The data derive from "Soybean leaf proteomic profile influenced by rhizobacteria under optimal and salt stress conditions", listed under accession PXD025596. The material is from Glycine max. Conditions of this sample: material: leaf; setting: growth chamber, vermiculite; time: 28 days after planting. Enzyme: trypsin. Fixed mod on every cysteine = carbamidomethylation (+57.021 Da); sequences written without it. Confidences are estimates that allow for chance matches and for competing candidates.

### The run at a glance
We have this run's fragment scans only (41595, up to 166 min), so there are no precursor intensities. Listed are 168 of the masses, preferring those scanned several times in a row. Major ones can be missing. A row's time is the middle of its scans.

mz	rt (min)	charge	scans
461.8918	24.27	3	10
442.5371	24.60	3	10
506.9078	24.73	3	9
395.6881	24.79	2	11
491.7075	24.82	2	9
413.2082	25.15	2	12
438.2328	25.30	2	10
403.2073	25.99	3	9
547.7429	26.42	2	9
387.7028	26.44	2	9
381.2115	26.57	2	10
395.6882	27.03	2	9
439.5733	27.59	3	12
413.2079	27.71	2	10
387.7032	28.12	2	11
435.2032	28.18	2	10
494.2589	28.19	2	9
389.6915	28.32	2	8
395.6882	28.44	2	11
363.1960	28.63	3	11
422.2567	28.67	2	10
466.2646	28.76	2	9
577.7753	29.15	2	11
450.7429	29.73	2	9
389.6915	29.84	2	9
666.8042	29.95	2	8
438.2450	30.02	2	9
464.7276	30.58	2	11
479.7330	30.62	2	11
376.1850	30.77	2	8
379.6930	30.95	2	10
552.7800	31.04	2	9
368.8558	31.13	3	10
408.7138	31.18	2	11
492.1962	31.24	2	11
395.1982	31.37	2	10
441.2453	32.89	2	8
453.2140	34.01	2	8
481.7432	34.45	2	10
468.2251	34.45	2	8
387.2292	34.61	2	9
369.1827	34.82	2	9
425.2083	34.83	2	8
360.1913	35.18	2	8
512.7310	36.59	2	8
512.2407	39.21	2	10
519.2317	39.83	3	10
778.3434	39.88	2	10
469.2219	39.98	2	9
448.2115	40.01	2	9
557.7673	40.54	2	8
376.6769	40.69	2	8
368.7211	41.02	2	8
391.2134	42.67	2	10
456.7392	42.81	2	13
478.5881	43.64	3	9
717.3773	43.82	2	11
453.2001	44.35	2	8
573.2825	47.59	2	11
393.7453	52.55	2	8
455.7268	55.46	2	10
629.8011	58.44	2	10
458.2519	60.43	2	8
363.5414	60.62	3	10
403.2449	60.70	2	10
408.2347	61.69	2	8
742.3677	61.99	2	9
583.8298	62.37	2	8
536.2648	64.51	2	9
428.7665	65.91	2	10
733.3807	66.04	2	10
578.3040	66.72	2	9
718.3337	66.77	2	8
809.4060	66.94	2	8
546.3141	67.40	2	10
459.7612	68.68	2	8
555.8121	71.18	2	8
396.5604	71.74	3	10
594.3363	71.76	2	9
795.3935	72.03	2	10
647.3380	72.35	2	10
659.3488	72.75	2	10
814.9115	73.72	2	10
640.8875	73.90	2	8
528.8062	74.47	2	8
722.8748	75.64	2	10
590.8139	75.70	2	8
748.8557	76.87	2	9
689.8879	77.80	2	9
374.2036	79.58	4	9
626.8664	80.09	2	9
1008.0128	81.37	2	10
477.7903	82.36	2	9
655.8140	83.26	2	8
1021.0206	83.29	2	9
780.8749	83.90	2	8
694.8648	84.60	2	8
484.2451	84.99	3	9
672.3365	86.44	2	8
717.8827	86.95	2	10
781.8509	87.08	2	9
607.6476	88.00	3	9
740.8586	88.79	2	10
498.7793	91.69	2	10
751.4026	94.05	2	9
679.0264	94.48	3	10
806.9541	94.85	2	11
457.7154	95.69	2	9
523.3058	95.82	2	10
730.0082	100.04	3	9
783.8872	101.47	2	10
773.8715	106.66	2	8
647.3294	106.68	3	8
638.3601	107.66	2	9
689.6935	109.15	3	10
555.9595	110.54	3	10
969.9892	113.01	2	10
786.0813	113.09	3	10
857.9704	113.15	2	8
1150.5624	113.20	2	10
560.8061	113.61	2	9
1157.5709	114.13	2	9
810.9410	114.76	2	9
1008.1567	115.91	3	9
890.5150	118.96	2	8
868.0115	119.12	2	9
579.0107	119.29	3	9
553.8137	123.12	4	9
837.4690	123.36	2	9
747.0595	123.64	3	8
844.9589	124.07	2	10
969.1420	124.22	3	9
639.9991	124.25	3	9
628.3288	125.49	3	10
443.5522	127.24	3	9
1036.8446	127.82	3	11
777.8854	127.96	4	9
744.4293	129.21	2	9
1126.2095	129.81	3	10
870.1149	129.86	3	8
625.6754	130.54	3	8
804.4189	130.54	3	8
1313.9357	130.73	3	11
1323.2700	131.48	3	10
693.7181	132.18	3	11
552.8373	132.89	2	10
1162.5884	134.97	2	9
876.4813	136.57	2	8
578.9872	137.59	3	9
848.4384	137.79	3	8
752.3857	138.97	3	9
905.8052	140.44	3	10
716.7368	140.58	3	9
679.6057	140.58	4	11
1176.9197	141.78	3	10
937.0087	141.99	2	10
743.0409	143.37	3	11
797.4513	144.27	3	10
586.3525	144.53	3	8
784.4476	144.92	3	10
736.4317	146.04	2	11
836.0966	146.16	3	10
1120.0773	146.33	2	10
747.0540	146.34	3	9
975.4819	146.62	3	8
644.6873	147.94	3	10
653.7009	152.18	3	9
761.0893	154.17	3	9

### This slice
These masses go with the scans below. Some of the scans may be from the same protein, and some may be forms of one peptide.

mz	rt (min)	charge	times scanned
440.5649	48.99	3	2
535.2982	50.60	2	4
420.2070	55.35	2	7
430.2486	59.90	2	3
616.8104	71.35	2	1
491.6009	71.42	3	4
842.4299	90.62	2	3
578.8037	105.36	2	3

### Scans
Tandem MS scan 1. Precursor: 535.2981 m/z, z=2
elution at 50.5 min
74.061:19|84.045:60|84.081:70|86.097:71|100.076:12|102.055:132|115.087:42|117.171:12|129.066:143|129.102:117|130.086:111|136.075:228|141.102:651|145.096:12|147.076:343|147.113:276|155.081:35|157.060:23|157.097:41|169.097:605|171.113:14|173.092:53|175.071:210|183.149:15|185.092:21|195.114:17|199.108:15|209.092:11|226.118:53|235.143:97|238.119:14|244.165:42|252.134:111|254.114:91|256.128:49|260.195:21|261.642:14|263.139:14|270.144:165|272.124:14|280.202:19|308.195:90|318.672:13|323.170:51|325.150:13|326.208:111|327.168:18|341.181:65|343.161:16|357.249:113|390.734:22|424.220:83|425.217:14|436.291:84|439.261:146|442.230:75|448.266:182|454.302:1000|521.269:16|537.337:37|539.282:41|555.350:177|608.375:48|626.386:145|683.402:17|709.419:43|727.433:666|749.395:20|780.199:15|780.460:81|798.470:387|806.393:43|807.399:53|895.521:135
Interpreted peaks: 74.06 immonium T | 84.08 immonium K-NH3 | 86.10 immonium L/I | 129.10 y1-H2O | 130.09 y1-NH3 | 141.10 int(PA-CO) | 145.10 int(AT-CO) | 147.08 a2 | 147.11 y1 | 155.08 int(AT-H2O) | 157.06 b2-H2O | 157.10 int(SP-CO) | 169.10 int(PA) | 171.11 int(TP-CO) | 173.09 int(AT) | 175.07 b2 | 185.09 int(SP) | 195.11 int(PP) | 199.11 int(TP) | 238.12 int(SPA-H2O) | 252.13 int(PAT-H2O) | 254.11 b3-H2O | 256.13 int(SPA) | 260.20 y2 | 270.14 int(PAT) | 272.12 b3 | 308.20 int(PPI) | 325.15 b4-H2O | 341.18 int(PATA) | 343.16 b4 | 357.25 y3 | 390.73 y8-H2O++ | 436.29 y4-H2O | 439.26 y9-H2O++ | 442.23 int(PATAT) | 448.27 y9++ | 454.30 y4 | 537.34 y5-H2O | 539.28 int(PATATP) | 555.35 y5 | 608.38 y6-H2O | 626.39 y6 | 709.42 y7-H2O | 727.43 y7 | 780.46 y8-H2O | 798.47 y8 | 895.52 y9
Top hit: SSPATATPPIK (prob. 99%)

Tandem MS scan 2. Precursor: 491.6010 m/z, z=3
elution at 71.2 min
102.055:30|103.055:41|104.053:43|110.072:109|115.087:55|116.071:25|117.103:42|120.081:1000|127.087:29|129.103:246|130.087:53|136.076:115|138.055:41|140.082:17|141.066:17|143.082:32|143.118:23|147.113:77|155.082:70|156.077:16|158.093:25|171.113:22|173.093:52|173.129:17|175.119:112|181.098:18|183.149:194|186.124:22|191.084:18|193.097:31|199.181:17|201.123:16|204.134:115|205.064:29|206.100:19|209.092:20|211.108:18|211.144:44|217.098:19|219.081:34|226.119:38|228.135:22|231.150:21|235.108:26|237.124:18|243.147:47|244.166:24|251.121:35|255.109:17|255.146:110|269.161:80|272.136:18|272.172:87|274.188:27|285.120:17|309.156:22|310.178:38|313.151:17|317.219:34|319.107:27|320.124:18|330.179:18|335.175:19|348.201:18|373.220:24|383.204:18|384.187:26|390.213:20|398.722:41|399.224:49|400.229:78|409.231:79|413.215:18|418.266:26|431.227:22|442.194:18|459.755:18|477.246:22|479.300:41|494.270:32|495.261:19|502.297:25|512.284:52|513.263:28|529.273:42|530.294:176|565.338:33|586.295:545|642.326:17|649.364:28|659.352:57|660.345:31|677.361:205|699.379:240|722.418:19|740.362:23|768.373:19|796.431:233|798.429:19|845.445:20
Interpreted peaks: 102.06 immonium E | 120.08 immonium F | 143.12 int(LG-CO) | 158.09 y1-NH3 | 171.11 int(LG) | 173.13 int(TV-CO) | 175.12 y1 | 183.15 int(PL-CO) | 201.12 int(TV) | 211.14 int(PL) | 226.12 b2-NH3 | 243.15 b2 | 255.15 y2-NH3 | 272.17 y2 | 313.15 b3-NH3 | 330.18 b3 | 383.20 y3-NH3 | 398.72 y7++ | 400.23 y3 | 413.22 b4-H2O | 431.23 b4 | 502.30 a5 | 512.28 b5-H2O | 513.26 b5-NH3 | 529.27 y4 | 530.29 b5 | 586.30 y5 | 649.36 a6 | 659.35 b6-H2O | 677.36 b6 | 699.38 y6 | 796.43 y7
Top hit: KNSTVFPLGEQPR (prob. 99%)

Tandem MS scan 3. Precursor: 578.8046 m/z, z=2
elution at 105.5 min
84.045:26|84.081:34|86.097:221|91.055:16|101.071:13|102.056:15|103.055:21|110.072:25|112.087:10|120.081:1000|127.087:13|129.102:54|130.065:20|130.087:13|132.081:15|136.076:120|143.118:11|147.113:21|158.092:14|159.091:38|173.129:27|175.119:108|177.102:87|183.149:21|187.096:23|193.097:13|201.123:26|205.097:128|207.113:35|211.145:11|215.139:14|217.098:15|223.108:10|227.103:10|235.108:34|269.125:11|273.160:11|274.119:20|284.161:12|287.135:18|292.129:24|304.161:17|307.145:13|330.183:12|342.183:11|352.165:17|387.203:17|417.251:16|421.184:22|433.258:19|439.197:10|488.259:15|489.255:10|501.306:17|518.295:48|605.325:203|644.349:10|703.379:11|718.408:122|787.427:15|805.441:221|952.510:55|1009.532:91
Interpreted peaks: 84.05 immonium E-H2O | 86.10 immonium L/I | 102.06 immonium E | 112.09 immonium R-NH3 | 120.08 immonium F | 158.09 y1-NH3 | 173.13 int(SL-CO) | 175.12 y1 | 177.10 a2 | 201.12 int(SL) | 205.10 b2 | 207.11 int(FS-CO) | 215.14 int(TI) | 217.10 int(FS-H2O) | 235.11 int(FS) | 274.12 int(GFS-H2O) | 287.14 y2-NH3 | 292.13 int(GFS) | 304.16 y2 | 352.17 b3 | 421.18 b4-H2O | 439.20 b4 | 518.30 y4 | 605.33 y5 | 718.41 y6 | 787.43 y7-H2O | 805.44 y7 | 952.51 y8 | 1009.53 y9
Top hit: FGFSLSTIER (prob. 99%)

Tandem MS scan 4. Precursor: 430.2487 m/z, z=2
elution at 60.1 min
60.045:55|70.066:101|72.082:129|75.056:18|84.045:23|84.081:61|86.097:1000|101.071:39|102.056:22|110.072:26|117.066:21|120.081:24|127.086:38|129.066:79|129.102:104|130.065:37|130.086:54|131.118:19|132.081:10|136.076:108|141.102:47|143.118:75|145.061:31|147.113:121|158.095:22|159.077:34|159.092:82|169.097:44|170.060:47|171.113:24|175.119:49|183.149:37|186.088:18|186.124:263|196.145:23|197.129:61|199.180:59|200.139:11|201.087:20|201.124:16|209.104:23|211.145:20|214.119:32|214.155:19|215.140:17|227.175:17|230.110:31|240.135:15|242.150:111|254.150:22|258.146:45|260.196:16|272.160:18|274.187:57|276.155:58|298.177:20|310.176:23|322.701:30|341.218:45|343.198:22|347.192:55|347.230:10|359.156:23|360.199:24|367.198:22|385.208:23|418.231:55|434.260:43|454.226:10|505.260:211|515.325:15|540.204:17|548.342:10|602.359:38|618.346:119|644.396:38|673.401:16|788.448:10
Interpreted peaks: 60.05 immonium S | 84.05 immonium E-H2O | 84.08 immonium K-NH3 | 86.10 immonium L/I | 101.07 a2 | 102.06 immonium E | 129.07 b2 | 129.10 y1-H2O | 130.09 y1-NH3 | 143.12 int(GL-CO) | 147.11 y1 | 159.08 int(SA) | 171.11 int(GL) | 199.18 int(LL-CO) | 201.09 int(AE) | 201.12 int(LS) | 214.16 a3 | 227.18 int(LL) | 242.15 b3 | 254.15 int(LSA-H2O) | 258.15 y2-H2O | 272.16 int(LSA) | 276.16 y2 | 343.20 int(LSAA) | 347.19 y3 | 359.16 int(SAAE) | 418.23 y4 | 505.26 y5 | 618.35 y6 | 788.45 y8
Top hit: AGLLSAAEK (prob. 99%)

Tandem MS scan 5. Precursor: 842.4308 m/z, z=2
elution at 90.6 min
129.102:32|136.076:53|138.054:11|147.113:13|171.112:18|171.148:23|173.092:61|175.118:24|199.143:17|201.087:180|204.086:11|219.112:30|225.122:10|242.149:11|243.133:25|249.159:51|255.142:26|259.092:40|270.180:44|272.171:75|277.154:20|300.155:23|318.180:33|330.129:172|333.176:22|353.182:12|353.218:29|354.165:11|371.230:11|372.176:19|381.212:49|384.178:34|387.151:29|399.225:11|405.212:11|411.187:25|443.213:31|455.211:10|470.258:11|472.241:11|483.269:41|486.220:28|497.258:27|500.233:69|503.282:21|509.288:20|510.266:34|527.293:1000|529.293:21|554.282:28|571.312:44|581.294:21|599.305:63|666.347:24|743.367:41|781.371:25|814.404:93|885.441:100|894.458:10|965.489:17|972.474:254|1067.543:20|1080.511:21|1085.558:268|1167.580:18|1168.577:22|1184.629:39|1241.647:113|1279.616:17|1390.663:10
Interpreted peaks: 171.11 int(LG) | 173.09 a2 | 175.12 y1 | 201.09 b2 | 225.12 int(EL-H2O) | 243.13 int(EL) | 255.14 y2-NH3 | 259.09 int(EE) | 270.18 int(LGV) | 272.17 y2 | 300.16 int(ELG) | 330.13 b3 | 353.18 int(PGTP) | 354.17 int(EEL-H2O) | 371.23 int(VLSA) | 372.18 int(EEL) | 399.23 int(ELGV) | 443.21 b4 | 472.24 a5 | 500.23 b5 | 509.29 y5-H2O | 510.27 y5-NH3 | 527.29 y5 | 571.31 a6 | 581.29 b6-H2O | 599.31 b6 | 743.37 y7 | 814.40 y8 | 885.44 y9 | 972.47 y10 | 1067.54 y11-H2O | 1085.56 y11 | 1184.63 y12 | 1241.65 y13
Top hit: AEELGVLSAATDPGTPR (prob. 99%)
Likely also present: YLQAQDAIDYGIADK [z=2] - 147.11 y1 | 277.15 b2 | 333.18 y3 | 405.21 b3 | 503.28 y5 | 666.35 y6 | 781.37 y7 | 894.46 y8 | 965.49 y9 | 1279.62 y12

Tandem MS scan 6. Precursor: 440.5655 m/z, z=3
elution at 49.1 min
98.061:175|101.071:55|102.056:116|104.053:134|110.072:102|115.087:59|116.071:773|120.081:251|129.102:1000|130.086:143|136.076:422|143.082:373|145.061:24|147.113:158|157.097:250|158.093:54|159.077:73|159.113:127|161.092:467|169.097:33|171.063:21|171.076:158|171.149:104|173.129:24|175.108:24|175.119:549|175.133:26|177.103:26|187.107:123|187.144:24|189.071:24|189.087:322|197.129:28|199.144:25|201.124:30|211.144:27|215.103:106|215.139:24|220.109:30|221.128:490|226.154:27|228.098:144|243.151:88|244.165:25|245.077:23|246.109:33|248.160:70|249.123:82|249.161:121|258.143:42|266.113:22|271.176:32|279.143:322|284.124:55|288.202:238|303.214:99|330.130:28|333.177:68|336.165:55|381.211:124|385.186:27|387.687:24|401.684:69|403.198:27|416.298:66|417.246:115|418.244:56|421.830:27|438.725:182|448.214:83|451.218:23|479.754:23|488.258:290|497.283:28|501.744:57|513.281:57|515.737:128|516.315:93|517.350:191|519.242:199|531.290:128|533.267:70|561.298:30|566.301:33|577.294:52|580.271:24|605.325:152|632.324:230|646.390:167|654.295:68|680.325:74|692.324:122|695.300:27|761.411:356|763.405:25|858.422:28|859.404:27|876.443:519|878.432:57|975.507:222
Interpreted peaks: 102.06 immonium E | 158.09 y1-NH3 | 161.09 a2 | 171.08 b2-H2O | 175.12 y1 | 189.09 b2 | 228.10 b3-H2O | 246.11 b3 | 258.14 int(TGV) | 303.21 y2 | 330.13 int(VDD) | 381.21 y6++ | 416.30 y3 | 438.73 y7++ | 488.26 y8++ | 517.35 y4 | 566.30 y10++ | 646.39 y5 | 761.41 y6 | 876.44 y7 | 975.51 y8
Top hit: STGVVDDETIKR (prob. 99%)

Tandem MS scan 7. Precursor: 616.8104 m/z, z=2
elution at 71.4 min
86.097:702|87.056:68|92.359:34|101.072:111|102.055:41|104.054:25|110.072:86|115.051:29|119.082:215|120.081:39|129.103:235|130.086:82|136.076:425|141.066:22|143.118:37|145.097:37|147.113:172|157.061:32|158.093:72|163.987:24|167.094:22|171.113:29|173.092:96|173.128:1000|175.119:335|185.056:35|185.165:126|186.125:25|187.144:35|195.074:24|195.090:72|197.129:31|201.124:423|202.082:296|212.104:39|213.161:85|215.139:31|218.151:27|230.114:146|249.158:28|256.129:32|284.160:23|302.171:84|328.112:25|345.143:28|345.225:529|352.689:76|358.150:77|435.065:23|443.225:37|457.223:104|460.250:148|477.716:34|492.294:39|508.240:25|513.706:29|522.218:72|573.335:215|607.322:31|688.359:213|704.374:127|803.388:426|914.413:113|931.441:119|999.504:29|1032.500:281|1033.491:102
Interpreted peaks: 86.10 immonium L/I | 101.07 immonium Q | 143.12 int(GI-CO) | 158.09 y1-NH3 | 171.11 int(GI) | 173.13 a2 | 175.12 y1 | 187.14 int(LT-CO) | 197.13 int(LT-H2O) | 201.12 b2 | 212.10 int(TQ-H2O) | 215.14 int(LT) | 230.11 int(TQ) | 284.16 b3-H2O | 302.17 b3 | 345.14 int(TQD) | 345.23 y3 | 443.23 y4-NH3 | 457.22 y8-H2O++ | 460.25 y4 | 508.24 y9-NH3++ | 573.34 y5 | 688.36 y6 | 803.39 y7 | 914.41 y8-NH3 | 931.44 y8 | 1032.50 y9
Top hit: SLTQDDIDGIR (prob. 99%)

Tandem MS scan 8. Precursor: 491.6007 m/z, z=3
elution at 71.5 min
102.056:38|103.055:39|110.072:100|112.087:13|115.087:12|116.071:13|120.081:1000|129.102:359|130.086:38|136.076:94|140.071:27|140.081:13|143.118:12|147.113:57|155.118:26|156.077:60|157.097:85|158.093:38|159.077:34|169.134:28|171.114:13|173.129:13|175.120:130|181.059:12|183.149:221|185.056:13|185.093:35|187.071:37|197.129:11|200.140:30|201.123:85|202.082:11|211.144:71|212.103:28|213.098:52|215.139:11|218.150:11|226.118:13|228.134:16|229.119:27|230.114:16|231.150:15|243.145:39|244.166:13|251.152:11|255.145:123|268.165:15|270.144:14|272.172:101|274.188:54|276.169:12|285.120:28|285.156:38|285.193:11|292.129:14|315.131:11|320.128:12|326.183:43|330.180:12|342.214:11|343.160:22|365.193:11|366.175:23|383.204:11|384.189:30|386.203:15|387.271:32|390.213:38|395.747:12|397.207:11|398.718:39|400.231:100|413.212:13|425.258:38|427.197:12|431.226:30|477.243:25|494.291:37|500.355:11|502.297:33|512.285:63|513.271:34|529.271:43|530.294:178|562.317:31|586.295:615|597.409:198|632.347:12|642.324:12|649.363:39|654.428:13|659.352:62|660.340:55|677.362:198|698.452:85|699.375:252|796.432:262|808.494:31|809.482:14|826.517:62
The same precursor as scan 2 and at about the same time. Shared peaks include scan 2's y1, y2, y3, y4, y5, y6, y7 and y7++.
Interpreted peaks: 102.06 immonium E | 112.09 immonium R-NH3 | 120.08 immonium F | 143.12 int(LG-CO) | 158.09 y1-NH3 | 159.08 int(GE-CO) | 171.11 int(LG) | 173.13 int(TV-CO) | 175.12 y1 | 183.15 int(PL-CO) | 187.07 int(GE) | 201.12 int(TV) | 202.08 int(NS) | 211.14 int(PL) | 226.12 b2-NH3 | 243.15 b2 | 255.15 y2-NH3 | 268.17 int(PLG) | 272.17 y2 | 315.13 int(GEQ) | 330.18 b3 | 383.20 y3-NH3 | 397.21 int(PLGE) | 398.72 y7++ | 400.23 y3 | 413.21 b4-H2O | 431.23 b4 | 502.30 a5 | 512.29 b5-H2O | 513.27 b5-NH3 | 529.27 y4 | 530.29 b5 | 586.30 y5 | 649.36 a6 | 659.35 b6-H2O | 660.34 b6-NH3 | 677.36 b6 | 699.38 y6 | 796.43 y7
Top hit: KNSTVFPLGEQPR (prob. 99%)

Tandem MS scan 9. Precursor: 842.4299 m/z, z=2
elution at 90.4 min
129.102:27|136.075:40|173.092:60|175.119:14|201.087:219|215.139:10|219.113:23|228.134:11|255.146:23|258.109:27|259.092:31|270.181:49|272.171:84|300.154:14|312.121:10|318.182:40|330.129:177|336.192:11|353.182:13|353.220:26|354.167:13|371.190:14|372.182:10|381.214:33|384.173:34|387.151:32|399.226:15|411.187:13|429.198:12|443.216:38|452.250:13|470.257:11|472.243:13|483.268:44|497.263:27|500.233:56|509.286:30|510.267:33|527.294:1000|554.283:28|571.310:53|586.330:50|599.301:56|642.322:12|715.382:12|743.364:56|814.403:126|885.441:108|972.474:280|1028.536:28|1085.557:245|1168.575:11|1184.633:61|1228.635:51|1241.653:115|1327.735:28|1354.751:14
Same precursor as scan 5 and at about the same time. Shared peaks include that scan's y5, y7, y8, y9, y10, y11, y12 and y13.
Interpreted peaks: 173.09 a2 | 175.12 y1 | 201.09 b2 | 255.15 y2-NH3 | 259.09 int(EE) | 270.18 int(LGV) | 272.17 y2 | 300.15 int(ELG) | 312.12 b3-H2O | 330.13 b3 | 353.18 int(PGTP) | 399.23 int(ELGV) | 429.20 int(EELG) | 443.22 b4 | 472.24 a5 | 500.23 b5 | 509.29 y5-H2O | 510.27 y5-NH3 | 527.29 y5 | 571.31 a6 | 599.30 b6 | 642.32 y6 | 743.36 y7 | 814.40 y8 | 885.44 y9 | 972.47 y10 | 1085.56 y11 | 1184.63 y12 | 1241.65 y13 | 1354.75 y14
Top hit: AEELGVLSAATDPGTPR (prob. 99%)

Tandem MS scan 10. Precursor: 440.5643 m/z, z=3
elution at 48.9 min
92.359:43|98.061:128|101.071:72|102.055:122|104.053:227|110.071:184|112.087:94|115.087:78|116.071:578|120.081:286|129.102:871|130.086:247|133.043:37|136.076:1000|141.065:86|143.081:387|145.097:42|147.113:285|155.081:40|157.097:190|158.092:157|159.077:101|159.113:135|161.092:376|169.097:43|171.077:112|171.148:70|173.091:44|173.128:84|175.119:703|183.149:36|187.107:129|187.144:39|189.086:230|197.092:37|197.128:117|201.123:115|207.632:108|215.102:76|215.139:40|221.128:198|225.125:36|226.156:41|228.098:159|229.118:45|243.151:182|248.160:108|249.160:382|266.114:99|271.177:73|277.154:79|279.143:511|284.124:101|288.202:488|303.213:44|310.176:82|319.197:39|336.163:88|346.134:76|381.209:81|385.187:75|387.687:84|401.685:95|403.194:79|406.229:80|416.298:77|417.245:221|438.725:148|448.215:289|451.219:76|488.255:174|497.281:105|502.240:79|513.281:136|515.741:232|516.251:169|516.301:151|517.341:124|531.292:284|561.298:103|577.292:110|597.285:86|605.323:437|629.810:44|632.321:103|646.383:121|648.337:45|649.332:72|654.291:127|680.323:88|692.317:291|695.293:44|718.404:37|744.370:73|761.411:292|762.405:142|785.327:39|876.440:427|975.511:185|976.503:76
The same precursor as scan 6 and at about the same time. Shared peaks include that scan's y4, y5, y6, y6++, y7, y7++, y8 and y8++.
Interpreted peaks: 102.06 immonium E | 112.09 immonium R-NH3 | 158.09 y1-NH3 | 161.09 a2 | 171.08 b2-H2O | 175.12 y1 | 189.09 b2 | 228.10 b3-H2O | 303.21 y2 | 381.21 y6++ | 416.30 y3 | 438.73 y7++ | 488.26 y8++ | 517.34 y4 | 646.38 y5 | 761.41 y6 | 785.33 b8-H2O | 876.44 y7 | 975.51 y8
Top hit: STGVVDDETIKR (prob. 99%)

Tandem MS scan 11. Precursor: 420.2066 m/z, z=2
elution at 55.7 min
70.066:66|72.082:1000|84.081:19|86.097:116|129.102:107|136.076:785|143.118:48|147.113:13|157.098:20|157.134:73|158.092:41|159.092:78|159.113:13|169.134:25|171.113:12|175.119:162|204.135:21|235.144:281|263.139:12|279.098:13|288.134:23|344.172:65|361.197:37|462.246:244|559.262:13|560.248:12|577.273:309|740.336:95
Interpreted peaks: 70.07 immonium P | 72.08 immonium V | 136.08 immonium Y | 158.09 y1-NH3 | 175.12 y1 | 235.14 a2 | 263.14 b2 | 559.26 y5-H2O | 560.25 y5-NH3 | 577.27 y5 | 740.34 y6
Top hit: VYPSAM[Oxidation]R (prob. 85%)

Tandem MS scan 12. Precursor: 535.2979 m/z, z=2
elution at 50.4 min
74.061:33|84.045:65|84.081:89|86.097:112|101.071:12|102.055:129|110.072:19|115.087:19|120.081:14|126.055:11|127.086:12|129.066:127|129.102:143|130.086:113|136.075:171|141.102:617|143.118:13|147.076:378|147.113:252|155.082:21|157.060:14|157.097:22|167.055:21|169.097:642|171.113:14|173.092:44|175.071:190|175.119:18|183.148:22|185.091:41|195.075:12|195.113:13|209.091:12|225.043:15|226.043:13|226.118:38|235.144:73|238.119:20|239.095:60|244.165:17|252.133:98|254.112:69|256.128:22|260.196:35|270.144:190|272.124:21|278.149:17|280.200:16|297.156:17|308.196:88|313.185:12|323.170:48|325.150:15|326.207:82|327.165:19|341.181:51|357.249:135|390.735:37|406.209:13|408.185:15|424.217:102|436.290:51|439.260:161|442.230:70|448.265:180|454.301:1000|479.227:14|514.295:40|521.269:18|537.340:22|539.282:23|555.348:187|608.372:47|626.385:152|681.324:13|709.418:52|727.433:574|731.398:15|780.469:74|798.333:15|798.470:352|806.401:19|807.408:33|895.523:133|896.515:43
The same precursor as scan 1 and at about the same time. The peaks in common include scan 1's y3, y4, y5, y6, y7, y8, y9 and y9++.
Interpreted peaks: 74.06 immonium T | 84.08 immonium K-NH3 | 86.10 immonium L/I | 129.10 y1-H2O | 130.09 y1-NH3 | 141.10 int(PA-CO) | 147.08 a2 | 147.11 y1 | 155.08 int(AT-H2O) | 157.06 b2-H2O | 157.10 int(SP-CO) | 169.10 int(PA) | 173.09 int(AT) | 175.07 b2 | 185.09 int(SP) | 195.11 int(PP) | 238.12 int(SPA-H2O) | 252.13 int(PAT-H2O) | 254.11 b3-H2O | 256.13 int(SPA) | 260.20 y2 | 270.14 int(PAT) | 272.12 b3 | 308.20 int(PPI) | 325.15 b4-H2O | 341.18 int(PATA) | 357.25 y3 | 390.74 y8-H2O++ | 436.29 y4-H2O | 439.26 y9-H2O++ | 442.23 int(PATAT) | 448.27 y9++ | 454.30 y4 | 537.34 y5-H2O | 539.28 int(PATATP) | 555.35 y5 | 608.37 y6-H2O | 626.39 y6 | 709.42 y7-H2O | 727.43 y7 | 798.47 y8 | 895.52 y9
Top hit: SSPATATPPIK (prob. 99%)

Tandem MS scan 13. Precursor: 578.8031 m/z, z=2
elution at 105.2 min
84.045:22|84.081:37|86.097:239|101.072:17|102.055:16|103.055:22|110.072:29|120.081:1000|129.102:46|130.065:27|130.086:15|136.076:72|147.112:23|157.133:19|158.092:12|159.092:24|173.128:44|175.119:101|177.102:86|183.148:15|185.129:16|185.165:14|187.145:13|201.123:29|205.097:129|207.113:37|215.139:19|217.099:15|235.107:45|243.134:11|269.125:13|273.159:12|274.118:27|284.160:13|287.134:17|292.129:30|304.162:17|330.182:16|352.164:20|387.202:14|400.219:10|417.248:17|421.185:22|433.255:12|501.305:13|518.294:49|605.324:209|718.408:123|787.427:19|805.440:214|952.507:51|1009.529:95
The same precursor as scan 3 and at about the same time. The peaks in common include that scan's y1, y2, y4, y5, y6, y7, y8 and y9.
Interpreted peaks: 84.05 immonium E-H2O | 86.10 immonium L/I | 102.06 immonium E | 120.08 immonium F | 158.09 y1-NH3 | 173.13 int(SL-CO) | 175.12 y1 | 177.10 a2 | 187.15 int(TI-CO) | 201.12 int(SL) | 205.10 b2 | 207.11 int(FS-CO) | 215.14 int(TI) | 217.10 int(FS-H2O) | 235.11 int(FS) | 243.13 int(IE) | 274.12 int(GFS-H2O) | 287.13 y2-NH3 | 292.13 int(GFS) | 304.16 y2 | 352.16 b3 | 400.22 y3-NH3 | 417.25 y3 | 421.19 b4-H2O | 518.29 y4 | 605.32 y5 | 718.41 y6 | 787.43 y7-H2O | 805.44 y7 | 952.51 y8 | 1009.53 y9
Top hit: FGFSLSTIER (prob. 99%)

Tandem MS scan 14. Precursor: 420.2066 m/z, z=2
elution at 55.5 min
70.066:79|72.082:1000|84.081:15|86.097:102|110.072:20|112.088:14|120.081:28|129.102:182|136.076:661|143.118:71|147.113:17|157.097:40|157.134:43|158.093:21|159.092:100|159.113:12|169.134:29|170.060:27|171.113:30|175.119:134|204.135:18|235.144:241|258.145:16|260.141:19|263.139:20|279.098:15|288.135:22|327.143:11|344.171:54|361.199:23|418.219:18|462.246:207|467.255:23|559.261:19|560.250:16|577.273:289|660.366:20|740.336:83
The same precursor as scan 11 and at about the same time. Shared peaks include scan 11's b2, y1, y5 and y6.
Interpreted peaks: 70.07 immonium P | 72.08 immonium V | 112.09 immonium R-NH3 | 136.08 immonium Y | 158.09 y1-NH3 | 175.12 y1 | 235.14 a2 | 263.14 b2 | 559.26 y5-H2O | 560.25 y5-NH3 | 577.27 y5 | 740.34 y6
Top hit: VYPSAM[Oxidation]R (prob. 85%)

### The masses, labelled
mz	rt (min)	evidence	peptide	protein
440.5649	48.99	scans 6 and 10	STGVVDDETIKR	Peptidase metallopeptidase domain-containing protein (I1N5Y2)
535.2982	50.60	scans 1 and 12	SSPATATPPIK	Uncharacterized protein (C6T175)
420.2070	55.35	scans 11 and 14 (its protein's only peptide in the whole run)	VYPSAM[Oxidation]R	Phosphoinositide phospholipase C (A0A0R0GLL7) (rests on one peptide)
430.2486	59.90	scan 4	AGLLSAAEK	Uncharacterized protein (C6T175)
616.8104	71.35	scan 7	SLTQDDIDGIR	Peptidase metallopeptidase domain-containing protein (I1N5Y2)
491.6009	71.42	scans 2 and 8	KNSTVFPLGEQPR	Uncharacterized protein (C6T175)
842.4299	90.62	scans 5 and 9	AEELGVLSAATDPGTPR	Uncharacterized protein (C6T175)
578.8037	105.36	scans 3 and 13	FGFSLSTIER	Uncharacterized protein (C6T175)

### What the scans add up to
- Scans 1, 2, 3, 4, 5, 8, 9, 12 and 13: 5 peptides of Uncharacterized protein (LOC100500269, C6T175). These scans cover residues 74-97, 114-132 and 139-155 of its 214 residues.
- Scans 6, 7 and 10: 2 peptides of Peptidase metallopeptidase domain-containing protein (LOC100802398, I1N5Y2). These scans cover residues 95-106 and 277-287 of its 292 residues.